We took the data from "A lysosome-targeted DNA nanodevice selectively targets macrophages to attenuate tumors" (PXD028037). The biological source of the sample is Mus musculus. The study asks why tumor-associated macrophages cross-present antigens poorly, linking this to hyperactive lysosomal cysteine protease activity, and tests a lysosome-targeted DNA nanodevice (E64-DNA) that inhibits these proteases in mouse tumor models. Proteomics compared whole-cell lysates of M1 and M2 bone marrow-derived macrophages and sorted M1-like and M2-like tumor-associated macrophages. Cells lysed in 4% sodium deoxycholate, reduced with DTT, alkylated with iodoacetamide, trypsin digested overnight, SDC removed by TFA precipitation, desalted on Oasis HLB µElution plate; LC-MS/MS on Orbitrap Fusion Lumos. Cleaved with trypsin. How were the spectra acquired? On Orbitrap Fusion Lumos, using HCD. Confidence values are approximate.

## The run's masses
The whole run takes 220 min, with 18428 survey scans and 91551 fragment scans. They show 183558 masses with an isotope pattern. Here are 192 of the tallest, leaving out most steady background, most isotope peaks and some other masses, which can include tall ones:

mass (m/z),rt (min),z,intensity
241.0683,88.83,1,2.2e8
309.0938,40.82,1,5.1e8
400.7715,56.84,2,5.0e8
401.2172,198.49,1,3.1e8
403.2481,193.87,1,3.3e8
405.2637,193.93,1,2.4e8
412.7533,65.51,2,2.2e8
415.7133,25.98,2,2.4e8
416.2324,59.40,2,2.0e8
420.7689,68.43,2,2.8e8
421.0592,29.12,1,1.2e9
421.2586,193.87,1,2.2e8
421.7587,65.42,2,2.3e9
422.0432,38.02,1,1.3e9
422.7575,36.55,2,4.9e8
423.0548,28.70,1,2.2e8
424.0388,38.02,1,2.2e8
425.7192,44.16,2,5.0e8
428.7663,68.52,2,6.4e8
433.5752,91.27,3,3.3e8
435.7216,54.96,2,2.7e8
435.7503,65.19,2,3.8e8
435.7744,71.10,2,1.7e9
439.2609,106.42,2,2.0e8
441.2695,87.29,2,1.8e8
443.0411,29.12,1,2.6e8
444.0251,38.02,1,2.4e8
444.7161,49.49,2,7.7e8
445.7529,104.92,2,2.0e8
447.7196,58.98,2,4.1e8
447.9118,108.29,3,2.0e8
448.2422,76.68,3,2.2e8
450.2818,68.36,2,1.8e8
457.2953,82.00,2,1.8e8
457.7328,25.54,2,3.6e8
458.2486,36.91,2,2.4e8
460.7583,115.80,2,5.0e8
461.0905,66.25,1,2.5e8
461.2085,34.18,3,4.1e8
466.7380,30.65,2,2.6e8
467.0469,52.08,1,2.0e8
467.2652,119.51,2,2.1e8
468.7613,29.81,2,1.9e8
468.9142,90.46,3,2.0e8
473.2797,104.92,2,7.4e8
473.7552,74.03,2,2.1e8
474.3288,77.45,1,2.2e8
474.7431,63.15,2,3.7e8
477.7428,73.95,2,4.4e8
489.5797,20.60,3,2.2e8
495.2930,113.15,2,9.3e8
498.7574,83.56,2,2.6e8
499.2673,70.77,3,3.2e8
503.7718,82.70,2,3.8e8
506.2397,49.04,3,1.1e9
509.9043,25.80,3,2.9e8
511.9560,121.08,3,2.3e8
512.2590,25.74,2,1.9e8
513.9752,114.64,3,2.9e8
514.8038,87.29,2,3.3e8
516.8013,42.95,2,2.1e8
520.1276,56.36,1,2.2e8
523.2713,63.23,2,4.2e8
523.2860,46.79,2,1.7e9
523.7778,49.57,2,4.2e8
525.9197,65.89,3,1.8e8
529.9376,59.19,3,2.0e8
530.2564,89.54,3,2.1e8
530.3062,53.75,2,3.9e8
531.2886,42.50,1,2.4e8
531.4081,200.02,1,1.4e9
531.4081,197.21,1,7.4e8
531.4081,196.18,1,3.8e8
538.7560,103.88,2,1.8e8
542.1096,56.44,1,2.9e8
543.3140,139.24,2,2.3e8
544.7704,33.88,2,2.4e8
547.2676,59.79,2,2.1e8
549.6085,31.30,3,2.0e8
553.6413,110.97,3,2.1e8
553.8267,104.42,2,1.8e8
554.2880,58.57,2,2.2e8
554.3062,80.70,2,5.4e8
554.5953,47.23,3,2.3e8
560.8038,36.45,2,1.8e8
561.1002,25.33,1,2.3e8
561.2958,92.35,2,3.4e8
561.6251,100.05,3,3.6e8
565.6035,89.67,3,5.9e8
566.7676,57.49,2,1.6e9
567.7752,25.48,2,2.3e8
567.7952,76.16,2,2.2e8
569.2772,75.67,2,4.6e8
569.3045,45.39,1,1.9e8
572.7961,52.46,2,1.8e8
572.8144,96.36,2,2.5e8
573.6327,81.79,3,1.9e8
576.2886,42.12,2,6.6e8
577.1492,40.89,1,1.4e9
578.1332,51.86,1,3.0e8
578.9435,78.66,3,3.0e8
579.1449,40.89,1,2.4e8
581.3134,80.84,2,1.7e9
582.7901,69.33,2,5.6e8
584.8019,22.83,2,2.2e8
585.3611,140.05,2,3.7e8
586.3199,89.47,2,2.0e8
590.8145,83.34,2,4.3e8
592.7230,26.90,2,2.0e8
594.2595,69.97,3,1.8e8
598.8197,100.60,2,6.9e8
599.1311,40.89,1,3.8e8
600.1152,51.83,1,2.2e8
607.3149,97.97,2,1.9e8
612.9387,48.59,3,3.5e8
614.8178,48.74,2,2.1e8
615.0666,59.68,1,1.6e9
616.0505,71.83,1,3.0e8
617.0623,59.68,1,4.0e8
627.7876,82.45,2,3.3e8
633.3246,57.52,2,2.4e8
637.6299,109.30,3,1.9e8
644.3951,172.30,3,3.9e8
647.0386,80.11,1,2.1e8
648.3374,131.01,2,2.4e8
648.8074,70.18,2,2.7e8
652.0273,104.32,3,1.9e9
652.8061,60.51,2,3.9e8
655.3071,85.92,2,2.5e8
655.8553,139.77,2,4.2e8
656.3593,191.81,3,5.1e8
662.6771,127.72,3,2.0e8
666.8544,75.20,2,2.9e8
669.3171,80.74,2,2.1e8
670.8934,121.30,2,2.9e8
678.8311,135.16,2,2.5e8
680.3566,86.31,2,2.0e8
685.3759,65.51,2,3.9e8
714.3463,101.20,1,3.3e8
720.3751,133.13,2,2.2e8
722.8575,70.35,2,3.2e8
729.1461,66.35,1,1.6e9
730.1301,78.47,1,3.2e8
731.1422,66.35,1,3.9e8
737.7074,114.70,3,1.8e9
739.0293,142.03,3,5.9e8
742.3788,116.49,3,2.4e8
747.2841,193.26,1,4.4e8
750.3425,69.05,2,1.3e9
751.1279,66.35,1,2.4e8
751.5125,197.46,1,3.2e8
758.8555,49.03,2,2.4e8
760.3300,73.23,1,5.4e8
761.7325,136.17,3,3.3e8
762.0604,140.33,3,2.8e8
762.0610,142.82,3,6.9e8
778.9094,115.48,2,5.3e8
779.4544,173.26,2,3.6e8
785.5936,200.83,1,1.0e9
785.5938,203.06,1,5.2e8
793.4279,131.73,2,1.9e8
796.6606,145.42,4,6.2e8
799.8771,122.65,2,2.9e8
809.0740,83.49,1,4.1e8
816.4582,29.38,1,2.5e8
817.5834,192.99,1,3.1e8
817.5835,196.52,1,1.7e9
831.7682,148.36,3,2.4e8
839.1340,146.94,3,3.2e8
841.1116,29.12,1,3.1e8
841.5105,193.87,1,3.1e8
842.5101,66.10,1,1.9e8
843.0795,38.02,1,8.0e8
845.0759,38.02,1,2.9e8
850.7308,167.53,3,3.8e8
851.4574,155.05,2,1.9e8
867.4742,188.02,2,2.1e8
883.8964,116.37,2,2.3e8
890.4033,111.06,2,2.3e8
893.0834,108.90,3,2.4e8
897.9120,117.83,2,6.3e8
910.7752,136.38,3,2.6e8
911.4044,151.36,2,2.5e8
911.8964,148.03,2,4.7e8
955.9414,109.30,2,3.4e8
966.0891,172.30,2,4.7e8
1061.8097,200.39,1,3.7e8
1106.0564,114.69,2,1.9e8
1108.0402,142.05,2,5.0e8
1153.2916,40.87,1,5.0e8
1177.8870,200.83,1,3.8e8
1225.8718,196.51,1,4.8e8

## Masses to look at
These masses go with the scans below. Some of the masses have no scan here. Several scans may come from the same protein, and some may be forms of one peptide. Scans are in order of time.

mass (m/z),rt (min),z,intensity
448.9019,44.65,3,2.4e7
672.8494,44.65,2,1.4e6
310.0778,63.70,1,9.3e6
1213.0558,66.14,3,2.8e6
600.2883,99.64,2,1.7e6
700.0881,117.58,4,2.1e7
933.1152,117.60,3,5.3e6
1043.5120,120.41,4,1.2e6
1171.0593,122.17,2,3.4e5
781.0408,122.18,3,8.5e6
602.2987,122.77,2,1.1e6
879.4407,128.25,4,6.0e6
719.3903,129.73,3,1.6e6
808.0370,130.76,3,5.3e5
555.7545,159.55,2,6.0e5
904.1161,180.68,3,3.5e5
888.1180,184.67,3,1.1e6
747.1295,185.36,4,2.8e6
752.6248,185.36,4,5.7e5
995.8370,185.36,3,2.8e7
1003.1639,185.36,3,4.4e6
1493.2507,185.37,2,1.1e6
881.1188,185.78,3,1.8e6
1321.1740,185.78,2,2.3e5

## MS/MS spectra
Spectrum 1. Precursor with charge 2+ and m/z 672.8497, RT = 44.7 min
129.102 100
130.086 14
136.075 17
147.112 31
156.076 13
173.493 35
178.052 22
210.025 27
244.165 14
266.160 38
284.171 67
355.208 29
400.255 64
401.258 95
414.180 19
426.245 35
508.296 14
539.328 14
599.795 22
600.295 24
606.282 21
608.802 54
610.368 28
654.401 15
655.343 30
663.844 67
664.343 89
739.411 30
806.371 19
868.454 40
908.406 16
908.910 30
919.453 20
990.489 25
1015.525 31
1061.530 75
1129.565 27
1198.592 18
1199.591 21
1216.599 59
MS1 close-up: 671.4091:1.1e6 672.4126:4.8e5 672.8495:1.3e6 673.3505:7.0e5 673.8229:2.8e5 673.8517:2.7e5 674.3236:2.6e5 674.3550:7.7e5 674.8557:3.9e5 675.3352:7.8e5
Marked peaks: {"129.102": "y1-H2O", "130.086": "y1-NH3", "147.112": "y1", "266.160": "y2-H2O", "284.171": "y2", "355.208": "y3", "426.245": "y4", "539.328": "y5", "599.795": "b11^2", "600.295": "y11-NH3^2", "606.282": "b5", "608.802": "y11^2", "610.368": "y6", "663.844": "precursor-H2O^2", "664.343": "precursor-NH3^2", "739.411": "y7", "806.371": "b7", "868.454": "y8", "919.453": "b8", "990.489": "b9", "1015.525": "y9", "1061.530": "b10", "1129.565": "y10", "1198.592": "b11", "1199.591": "b11+i", "1216.599": "y11"}
Plausible peptides:
1. KSNFEEALAAHK (confidence 0.99)

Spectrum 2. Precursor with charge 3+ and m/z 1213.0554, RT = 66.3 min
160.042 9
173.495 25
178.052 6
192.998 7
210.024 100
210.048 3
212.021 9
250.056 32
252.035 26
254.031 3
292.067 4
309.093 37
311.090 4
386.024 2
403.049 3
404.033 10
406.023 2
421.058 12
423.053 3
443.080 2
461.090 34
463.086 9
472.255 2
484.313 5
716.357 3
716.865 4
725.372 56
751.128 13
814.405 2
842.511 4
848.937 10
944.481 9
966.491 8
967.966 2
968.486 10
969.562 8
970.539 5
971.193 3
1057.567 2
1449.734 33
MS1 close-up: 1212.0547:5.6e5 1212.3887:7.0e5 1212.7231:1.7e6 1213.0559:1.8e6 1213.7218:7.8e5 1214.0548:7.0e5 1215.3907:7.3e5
Marked peaks: -
Plausible peptides: no confident match

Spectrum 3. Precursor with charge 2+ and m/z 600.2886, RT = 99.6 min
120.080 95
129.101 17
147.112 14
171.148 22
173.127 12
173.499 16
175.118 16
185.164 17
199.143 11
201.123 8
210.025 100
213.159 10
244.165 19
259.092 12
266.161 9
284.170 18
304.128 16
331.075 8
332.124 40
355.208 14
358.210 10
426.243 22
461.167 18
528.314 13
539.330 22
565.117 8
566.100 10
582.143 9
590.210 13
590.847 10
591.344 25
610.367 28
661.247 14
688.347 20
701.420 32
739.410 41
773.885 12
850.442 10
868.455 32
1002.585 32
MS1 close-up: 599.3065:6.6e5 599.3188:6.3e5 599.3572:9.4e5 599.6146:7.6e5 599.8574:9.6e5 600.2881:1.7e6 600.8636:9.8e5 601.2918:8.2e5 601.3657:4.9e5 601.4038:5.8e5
Against scan 1, the neutral mass is about 145.12 Da lighter. Recurring here: scan 1's y1, y2, y3, y4, y5, y6, y7 and y8. Shifted by that mass: scan 1's b5 to 461.167 (b4 here), b7 to 661.247 (b6 here).
Marked peaks: {"120.080": "F immonium", "129.101": "y1-H2O", "147.112": "y1", "259.092": "internal EE", "266.161": "y2-H2O", "284.170": "y2", "304.128": "a3", "332.124": "b3", "355.208": "y3", "426.243": "y4", "461.167": "b4", "539.330": "y5", "590.210": "b5", "610.367": "y6", "661.247": "b6", "739.410": "y7", "850.442": "y8-H2O", "868.455": "y8"}
Plausible peptides:
1. SN(-nh3)FEEALAAHK (confidence 0.70)

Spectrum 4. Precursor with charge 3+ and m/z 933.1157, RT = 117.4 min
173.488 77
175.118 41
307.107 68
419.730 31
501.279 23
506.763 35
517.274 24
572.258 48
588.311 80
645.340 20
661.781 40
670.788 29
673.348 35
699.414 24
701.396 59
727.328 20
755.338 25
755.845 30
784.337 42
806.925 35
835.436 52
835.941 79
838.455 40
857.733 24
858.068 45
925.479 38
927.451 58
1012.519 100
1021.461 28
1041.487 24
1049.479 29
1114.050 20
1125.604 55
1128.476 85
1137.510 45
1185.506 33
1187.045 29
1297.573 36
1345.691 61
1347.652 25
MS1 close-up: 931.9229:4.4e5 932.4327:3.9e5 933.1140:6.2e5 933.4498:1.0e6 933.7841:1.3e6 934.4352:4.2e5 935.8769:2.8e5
Marked peaks: {"175.118": "y1", "419.730": "y7^2", "506.763": "y9^2", "517.274": "y4", "572.258": "b4", "588.311": "y5", "661.781": "b12-NH3^2", "673.348": "y12^2", "701.396": "y6", "755.338": "b14^2", "755.845": "b14^2+i", "784.337": "b6", "806.925": "y15^2", "835.436": "y16^2", "835.941": "y16^2+i", "838.455": "y7", "925.479": "y8", "1012.519": "y9", "1125.604": "y10", "1128.476": "b9", "1185.506": "b10", "1345.691": "y12"}
Plausible peptides:
1. NWRDPDQTDGPGLGYLSSHIANVER (confidence 0.99)

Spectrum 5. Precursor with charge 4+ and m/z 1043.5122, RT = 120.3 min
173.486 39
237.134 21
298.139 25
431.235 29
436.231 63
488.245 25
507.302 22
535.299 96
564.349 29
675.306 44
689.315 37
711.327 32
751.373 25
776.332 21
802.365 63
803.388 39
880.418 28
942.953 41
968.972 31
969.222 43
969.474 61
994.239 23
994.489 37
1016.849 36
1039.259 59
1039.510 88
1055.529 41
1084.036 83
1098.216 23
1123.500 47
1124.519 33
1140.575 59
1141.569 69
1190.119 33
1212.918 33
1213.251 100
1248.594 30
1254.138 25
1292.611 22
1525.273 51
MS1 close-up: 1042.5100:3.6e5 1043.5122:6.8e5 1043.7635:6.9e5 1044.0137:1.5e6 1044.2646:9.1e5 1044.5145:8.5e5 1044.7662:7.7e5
Marked peaks: {"237.134": "internal VH", "298.139": "internal PEA", "431.235": "y4", "436.231": "b4", "488.245": "y9^2", "507.302": "a5", "535.299": "b5", "675.306": "y6", "689.315": "y13^2", "751.373": "b7", "776.332": "b15^2", "802.365": "y15^2", "880.418": "b8", "942.953": "y18^2", "968.972": "y37^4", "969.222": "y37^4+i", "969.474": "y37^4+2i", "1016.849": "y29^3", "1039.259": "precursor-NH3^4", "1039.510": "precursor-NH3^4+i", "1055.529": "y20^2", "1084.036": "y21^2", "1123.500": "b11", "1140.575": "y22^2", "1190.119": "y23^2", "1212.918": "y35^3", "1213.251": "y35^3+i", "1254.138": "y24^2"}
Plausible peptides:
1. AQVHVSEEGGEPEAMLQVLGPKPALPEGTEDTAKEDAANR (confidence 0.90)

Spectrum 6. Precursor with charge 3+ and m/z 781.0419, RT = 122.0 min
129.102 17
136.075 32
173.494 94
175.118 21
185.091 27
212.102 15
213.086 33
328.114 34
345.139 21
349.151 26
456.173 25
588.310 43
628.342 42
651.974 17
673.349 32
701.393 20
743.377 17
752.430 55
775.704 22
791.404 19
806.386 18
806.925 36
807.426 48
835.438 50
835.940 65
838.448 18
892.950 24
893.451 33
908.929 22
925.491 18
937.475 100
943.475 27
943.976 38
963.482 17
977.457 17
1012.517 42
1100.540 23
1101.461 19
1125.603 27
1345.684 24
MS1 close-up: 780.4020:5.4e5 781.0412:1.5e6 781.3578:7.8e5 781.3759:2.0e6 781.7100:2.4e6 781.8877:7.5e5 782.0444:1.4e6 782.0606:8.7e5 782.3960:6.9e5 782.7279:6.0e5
Compared with scan 4, this peptide measures about 456.22 Da lighter. Shared peaks include that scan's y7, y8, y9, y10, y12, y12^2, y15^2 and y16^2. Shifted by that mass: that scan's b6 to 328.114 (b3 here).
Marked peaks: {"136.075": "Y immonium", "175.118": "y1", "185.091": "a2", "212.102": "internal GPG", "213.086": "b2", "328.114": "b3", "345.139": "internal DQT", "456.173": "b4", "588.310": "y5", "673.349": "y12^2", "701.393": "y6", "806.925": "y15^2", "807.426": "y15^2+i", "835.438": "y16^2", "835.940": "y16^2+i", "838.448": "y7", "892.950": "y17^2", "893.451": "y17^2+i", "925.491": "y8", "943.475": "y18^2", "943.976": "y18^2+i", "1012.517": "y9", "1125.603": "y10", "1345.684": "y12"}
Plausible peptides:
1. DPDQTDGPGLGYLSSHIANVER (confidence 0.99)

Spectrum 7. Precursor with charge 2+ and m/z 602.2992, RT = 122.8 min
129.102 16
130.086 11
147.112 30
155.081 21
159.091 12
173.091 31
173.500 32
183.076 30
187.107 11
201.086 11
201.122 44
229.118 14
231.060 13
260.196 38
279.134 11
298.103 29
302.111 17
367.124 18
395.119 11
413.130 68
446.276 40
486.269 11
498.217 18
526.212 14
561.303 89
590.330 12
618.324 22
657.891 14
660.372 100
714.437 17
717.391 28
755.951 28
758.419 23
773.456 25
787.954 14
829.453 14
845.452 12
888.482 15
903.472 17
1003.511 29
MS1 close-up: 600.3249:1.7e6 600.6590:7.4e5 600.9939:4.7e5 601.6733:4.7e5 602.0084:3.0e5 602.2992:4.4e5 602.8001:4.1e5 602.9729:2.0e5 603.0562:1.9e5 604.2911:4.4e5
Marked peaks: {"129.102": "y1-H2O", "130.086": "y1-NH3", "147.112": "y1", "159.091": "W immonium", "173.091": "a2", "183.076": "b2-H2O", "201.086": "b2", "201.122": "internal DI-CO", "229.118": "internal DI", "231.060": "internal DD", "260.196": "y2", "298.103": "b3-H2O", "302.111": "internal N(deam)W", "413.130": "b4-H2O", "446.276": "y3", "526.212": "b5-H2O", "561.303": "y4", "660.372": "y5", "773.456": "y6", "888.482": "y7", "1003.511": "y8"}
Plausible peptides:
1. EADDIVN(deam)WLK (confidence 0.99)

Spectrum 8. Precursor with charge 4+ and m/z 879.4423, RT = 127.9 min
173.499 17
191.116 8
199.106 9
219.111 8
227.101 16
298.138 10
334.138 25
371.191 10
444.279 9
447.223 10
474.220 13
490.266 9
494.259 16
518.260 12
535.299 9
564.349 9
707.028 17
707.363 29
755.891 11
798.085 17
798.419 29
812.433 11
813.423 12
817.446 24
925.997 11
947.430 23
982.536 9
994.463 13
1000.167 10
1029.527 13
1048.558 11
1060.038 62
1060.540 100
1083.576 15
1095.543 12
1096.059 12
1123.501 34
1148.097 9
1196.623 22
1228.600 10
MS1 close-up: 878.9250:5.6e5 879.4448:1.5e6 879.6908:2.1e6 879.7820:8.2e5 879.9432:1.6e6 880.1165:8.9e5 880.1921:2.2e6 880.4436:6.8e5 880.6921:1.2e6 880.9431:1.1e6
Compared with scan 5, this peptide measures about 656.28 Da lighter. Shared peaks include that scan's b5 and b11. Moved by the same mass, divided by the ion's charge: scan 5's y15^2 to 474.220 (y9^2 here), y21^2 to 755.891 (y15^2 here), y22^2 to 812.433 (y16^2 here), y24^2 to 925.997 (y18^2 here), y29^3 to 798.085 (y23^3 here).
Marked peaks: {"298.138": "internal PEA", "474.220": "y9^2", "535.299": "b5", "755.891": "y15^2", "798.085": "y23^3", "798.419": "y23^3+i", "812.433": "y16^2", "925.997": "y18^2", "947.430": "y9", "982.536": "y19^2", "994.463": "b10", "1083.576": "y21^2", "1123.501": "b11", "1148.097": "y22^2", "1196.623": "y23^2", "1228.600": "y12"}
Plausible peptides:
1. AQVHVSEEGGEPEAMLQVLGPKPALPEGTEDTAK (confidence 0.90)

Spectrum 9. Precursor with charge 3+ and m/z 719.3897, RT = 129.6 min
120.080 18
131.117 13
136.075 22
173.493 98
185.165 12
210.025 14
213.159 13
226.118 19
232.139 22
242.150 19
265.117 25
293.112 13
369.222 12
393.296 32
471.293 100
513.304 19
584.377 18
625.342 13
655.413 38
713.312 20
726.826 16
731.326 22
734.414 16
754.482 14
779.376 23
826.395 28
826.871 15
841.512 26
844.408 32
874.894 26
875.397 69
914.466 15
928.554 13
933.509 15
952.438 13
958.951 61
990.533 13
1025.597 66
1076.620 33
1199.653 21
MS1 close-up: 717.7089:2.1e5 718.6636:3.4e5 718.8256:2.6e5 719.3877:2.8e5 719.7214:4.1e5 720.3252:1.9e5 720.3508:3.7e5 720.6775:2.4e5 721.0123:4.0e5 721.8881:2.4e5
Marked peaks: {"226.118": "internal PQ", "242.150": "b2", "471.293": "y4", "513.304": "y10^2", "584.377": "y5", "655.413": "y6", "713.312": "b7-H2O", "731.326": "b7", "754.482": "y7", "826.395": "b8-H2O", "841.512": "y8", "844.408": "b8", "928.554": "y9", "1025.597": "y10", "1199.653": "y12"}
Plausible peptides:
1. IQDTGDTILSSPSSVALPQVK (confidence 0.99)

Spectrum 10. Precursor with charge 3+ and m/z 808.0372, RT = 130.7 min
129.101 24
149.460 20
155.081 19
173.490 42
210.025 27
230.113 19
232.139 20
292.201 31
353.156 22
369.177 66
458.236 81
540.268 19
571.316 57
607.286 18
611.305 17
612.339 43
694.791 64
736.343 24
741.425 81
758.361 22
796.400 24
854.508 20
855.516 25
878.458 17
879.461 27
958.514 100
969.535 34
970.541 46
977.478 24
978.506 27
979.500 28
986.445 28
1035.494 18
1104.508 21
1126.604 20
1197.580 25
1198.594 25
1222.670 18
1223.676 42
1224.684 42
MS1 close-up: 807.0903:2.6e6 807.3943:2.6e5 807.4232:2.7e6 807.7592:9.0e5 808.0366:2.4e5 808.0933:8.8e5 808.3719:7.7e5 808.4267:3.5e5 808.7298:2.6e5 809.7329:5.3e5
Marked peaks: -
Plausible peptides: no peptide assigned

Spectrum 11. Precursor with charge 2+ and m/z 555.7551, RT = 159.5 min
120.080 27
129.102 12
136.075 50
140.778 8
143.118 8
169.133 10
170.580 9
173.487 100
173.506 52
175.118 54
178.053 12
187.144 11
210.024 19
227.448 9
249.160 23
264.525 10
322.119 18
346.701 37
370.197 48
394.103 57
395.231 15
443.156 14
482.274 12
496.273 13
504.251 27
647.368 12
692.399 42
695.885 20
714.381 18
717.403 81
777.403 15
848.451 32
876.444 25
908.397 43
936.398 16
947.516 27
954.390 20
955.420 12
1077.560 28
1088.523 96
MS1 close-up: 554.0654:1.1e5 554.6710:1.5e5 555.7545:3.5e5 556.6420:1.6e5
Marked peaks: -
Plausible peptides: unidentified

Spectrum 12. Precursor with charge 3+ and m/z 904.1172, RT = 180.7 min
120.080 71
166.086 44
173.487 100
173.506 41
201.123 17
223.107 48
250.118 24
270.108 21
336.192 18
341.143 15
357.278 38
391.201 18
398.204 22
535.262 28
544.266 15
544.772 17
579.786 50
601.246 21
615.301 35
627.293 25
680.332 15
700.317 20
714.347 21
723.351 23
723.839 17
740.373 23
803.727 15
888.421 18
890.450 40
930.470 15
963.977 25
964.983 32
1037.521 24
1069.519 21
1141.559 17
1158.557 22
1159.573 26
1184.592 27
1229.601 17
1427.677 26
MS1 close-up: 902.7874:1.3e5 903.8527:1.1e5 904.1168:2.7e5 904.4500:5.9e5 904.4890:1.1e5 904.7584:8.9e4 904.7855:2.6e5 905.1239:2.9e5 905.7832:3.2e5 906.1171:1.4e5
Marked peaks: {"120.080": "F immonium", "166.086": "y1", "223.107": "y2", "336.192": "y3", "398.204": "b5", "1069.519": "b12-H2O", "1158.557": "b13", "1229.601": "b14", "1427.677": "b16-H2O"}
Plausible peptides:
1. TGPAATTLSDTAAAESLVDSSEVTVIGF (confidence 0.60)

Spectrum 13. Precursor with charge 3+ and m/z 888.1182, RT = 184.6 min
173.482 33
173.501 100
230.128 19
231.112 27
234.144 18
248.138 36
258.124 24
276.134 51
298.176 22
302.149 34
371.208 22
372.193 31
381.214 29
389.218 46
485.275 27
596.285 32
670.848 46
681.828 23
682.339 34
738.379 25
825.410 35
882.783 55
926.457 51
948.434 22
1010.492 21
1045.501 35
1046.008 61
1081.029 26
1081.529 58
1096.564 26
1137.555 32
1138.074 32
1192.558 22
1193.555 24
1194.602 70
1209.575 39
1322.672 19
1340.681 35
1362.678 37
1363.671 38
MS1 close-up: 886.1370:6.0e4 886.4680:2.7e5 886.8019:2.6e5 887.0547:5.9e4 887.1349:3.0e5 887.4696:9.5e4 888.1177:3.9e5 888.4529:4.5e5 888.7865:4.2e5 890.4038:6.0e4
Marked peaks: {"234.144": "y2", "248.138": "a2", "258.124": "b2-H2O", "276.134": "b2", "302.149": "internal PFG", "371.208": "b3-H2O", "372.193": "b3-NH3", "381.214": "y3", "389.218": "b3", "485.275": "b4-NH3", "670.848": "y13^2", "738.379": "y7", "825.410": "y8", "926.457": "y9", "1045.501": "y20^2", "1046.008": "y20^2+i", "1081.029": "y21^2", "1081.529": "y21^2+i", "1096.564": "y11", "1137.555": "y22^2", "1192.558": "b11-NH3", "1193.555": "b11-NH3+i", "1209.575": "b11", "1322.672": "b12", "1340.681": "y13"}
Plausible peptides:
1. QFLLAAEAIDDIPFGITSNSGVFSK + a sodium ion in place of a proton (+21.982 Da) (site open) (confidence 0.90)

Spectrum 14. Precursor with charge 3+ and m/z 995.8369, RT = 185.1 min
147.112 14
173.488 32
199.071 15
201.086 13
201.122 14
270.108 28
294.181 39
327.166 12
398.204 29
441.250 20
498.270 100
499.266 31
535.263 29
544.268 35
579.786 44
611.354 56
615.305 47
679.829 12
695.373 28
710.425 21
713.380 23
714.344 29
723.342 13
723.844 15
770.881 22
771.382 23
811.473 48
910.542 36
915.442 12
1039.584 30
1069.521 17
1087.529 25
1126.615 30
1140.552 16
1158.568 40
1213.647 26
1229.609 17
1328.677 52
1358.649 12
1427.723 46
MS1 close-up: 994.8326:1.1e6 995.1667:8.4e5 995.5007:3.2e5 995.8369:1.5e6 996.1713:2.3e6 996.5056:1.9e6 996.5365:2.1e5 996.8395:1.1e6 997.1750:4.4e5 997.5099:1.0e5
Marked peaks: {"147.112": "y1", "201.086": "internal AE", "201.122": "internal LS", "294.181": "y2", "327.166": "b4", "398.204": "b5", "441.250": "y3", "498.270": "y4", "611.354": "y5", "695.373": "b8-H2O", "710.425": "y6", "713.380": "b8", "811.473": "y7", "910.542": "y8", "915.442": "b10", "1039.584": "y9", "1069.521": "b12-H2O", "1087.529": "b12", "1126.615": "y10", "1140.552": "b13-H2O", "1158.568": "b13", "1213.647": "y11", "1229.609": "b14", "1328.677": "y12", "1358.649": "b15"}
Plausible peptides:
1. TGPAATTLSDTAAAESLVDSSEVTVIGFFK (confidence 0.99)

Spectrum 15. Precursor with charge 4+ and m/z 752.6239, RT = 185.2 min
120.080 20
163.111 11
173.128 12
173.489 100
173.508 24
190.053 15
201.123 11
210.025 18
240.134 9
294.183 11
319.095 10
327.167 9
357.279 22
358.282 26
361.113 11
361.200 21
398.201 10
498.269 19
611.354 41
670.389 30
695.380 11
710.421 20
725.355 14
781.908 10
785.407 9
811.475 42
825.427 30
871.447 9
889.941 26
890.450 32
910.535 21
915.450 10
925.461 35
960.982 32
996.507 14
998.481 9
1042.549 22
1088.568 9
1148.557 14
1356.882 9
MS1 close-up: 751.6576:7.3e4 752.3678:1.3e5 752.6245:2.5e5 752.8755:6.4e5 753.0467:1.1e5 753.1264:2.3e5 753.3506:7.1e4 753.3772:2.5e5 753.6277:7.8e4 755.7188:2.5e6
Relative to scan 14, the neutral mass is about 21.98 Da heavier. Shared peaks include that scan's b5, b10, y2, y4, y5, y6, y7 and y8.
Marked peaks: {"120.080": "F immonium", "173.128": "internal LS-CO", "201.123": "internal LS", "240.134": "internal PAA", "294.183": "y2", "327.167": "b4", "398.201": "b5", "498.269": "y4", "611.354": "y5", "695.380": "b8-H2O", "710.421": "y6", "725.355": "y13^2", "781.908": "y14^2", "811.475": "y7", "825.427": "y15^2", "889.941": "y16^2", "890.450": "y16^2+i", "910.535": "y8", "915.450": "b10", "925.461": "y17^2", "960.982": "y18^2", "996.507": "y19^2", "998.481": "b11-H2O"}
Plausible peptides:
1. TGPAATTLSDTAAAESLVDSSEVTVIGFFK plus a sodium ion in place of a proton (+21.982 Da), site not determined (confidence 0.90)

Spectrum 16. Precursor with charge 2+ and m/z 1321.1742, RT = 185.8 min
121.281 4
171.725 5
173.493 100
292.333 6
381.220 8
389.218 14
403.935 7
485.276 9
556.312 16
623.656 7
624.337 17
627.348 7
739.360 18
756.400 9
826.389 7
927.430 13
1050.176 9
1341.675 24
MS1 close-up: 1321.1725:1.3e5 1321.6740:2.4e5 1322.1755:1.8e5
Marked peaks: {"381.220": "y3", "389.218": "b3", "485.276": "b4-NH3", "556.312": "b5-NH3", "624.337": "y6", "627.348": "b6-NH3", "739.360": "y7", "756.400": "b7-NH3", "826.389": "y8", "927.430": "y9", "1341.675": "y13"}
Plausible peptides:
1. QFLLAAEAIDDIPFGITSN(deam)SGVFSK (confidence 0.90)

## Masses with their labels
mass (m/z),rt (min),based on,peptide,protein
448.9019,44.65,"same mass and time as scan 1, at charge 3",KSNFEEALAAHK,P4hb
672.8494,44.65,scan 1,KSNFEEALAAHK,P4hb
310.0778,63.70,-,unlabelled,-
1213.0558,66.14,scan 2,unlabelled,-
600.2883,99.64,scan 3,SN(-nh3)FEEALAAHK (uncertain),"P4hb, if the peptide is right"
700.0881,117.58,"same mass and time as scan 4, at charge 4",NWRDPDQTDGPGLGYLSSHIANVER,Gsn
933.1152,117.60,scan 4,NWRDPDQTDGPGLGYLSSHIANVER,Gsn
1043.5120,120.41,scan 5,AQVHVSEEGGEPEAMLQVLGPKPALPEGTEDTAKEDAANR,Gsn
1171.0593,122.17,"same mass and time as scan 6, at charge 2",DPDQTDGPGLGYLSSHIANVER,Gsn
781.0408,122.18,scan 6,DPDQTDGPGLGYLSSHIANVER,Gsn
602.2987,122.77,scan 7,EADDIVN(deam)WLK,P4hb
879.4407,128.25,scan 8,AQVHVSEEGGEPEAMLQVLGPKPALPEGTEDTAK,Gsn
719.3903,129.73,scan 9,IQDTGDTILSSPSSVALPQVK,Nr3c1
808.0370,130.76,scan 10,unlabelled,-
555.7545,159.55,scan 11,unlabelled,-
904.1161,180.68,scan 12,TGPAATTLSDTAAAESLVDSSEVTVIGF (uncertain),"P4hb, if the peptide is right"
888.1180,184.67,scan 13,QFLLAAEAIDDIPFGITSNSGVFSK with a sodium ion in place of a proton (+21.982 Da); the site is not settled,P4hb
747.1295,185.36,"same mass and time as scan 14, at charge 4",TGPAATTLSDTAAAESLVDSSEVTVIGFFK,P4hb
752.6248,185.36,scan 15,"TGPAATTLSDTAAAESLVDSSEVTVIGFFK, carrying a sodium ion in place of a proton (+21.982 Da) at an undetermined site",P4hb
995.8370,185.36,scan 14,TGPAATTLSDTAAAESLVDSSEVTVIGFFK,P4hb
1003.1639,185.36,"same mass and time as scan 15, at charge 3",TGPAATTLSDTAAAESLVDSSEVTVIGFFK + a sodium ion in place of a proton (+21.982 Da) (site open),P4hb
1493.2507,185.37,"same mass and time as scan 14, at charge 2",TGPAATTLSDTAAAESLVDSSEVTVIGFFK,P4hb
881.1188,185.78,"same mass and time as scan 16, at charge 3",QFLLAAEAIDDIPFGITSN(deam)SGVFSK,P4hb
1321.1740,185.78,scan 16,QFLLAAEAIDDIPFGITSN(deam)SGVFSK,P4hb

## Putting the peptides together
- Scans 1, 7, 13, 14, 15 and 16: 4 peptides of Protein disulfide-isomerase (P4hb, P09103). These scans cover residues 33-44, 123-132, 135-164 and 173-197 of its 509 residues. Scans 3 and 12 may belong here too.
- Scans 4, 5, 6 and 8: 4 peptides of Gelsolin (Gsn, P13020). These scans cover residues 254-293 and 393-417 of its 780 residues.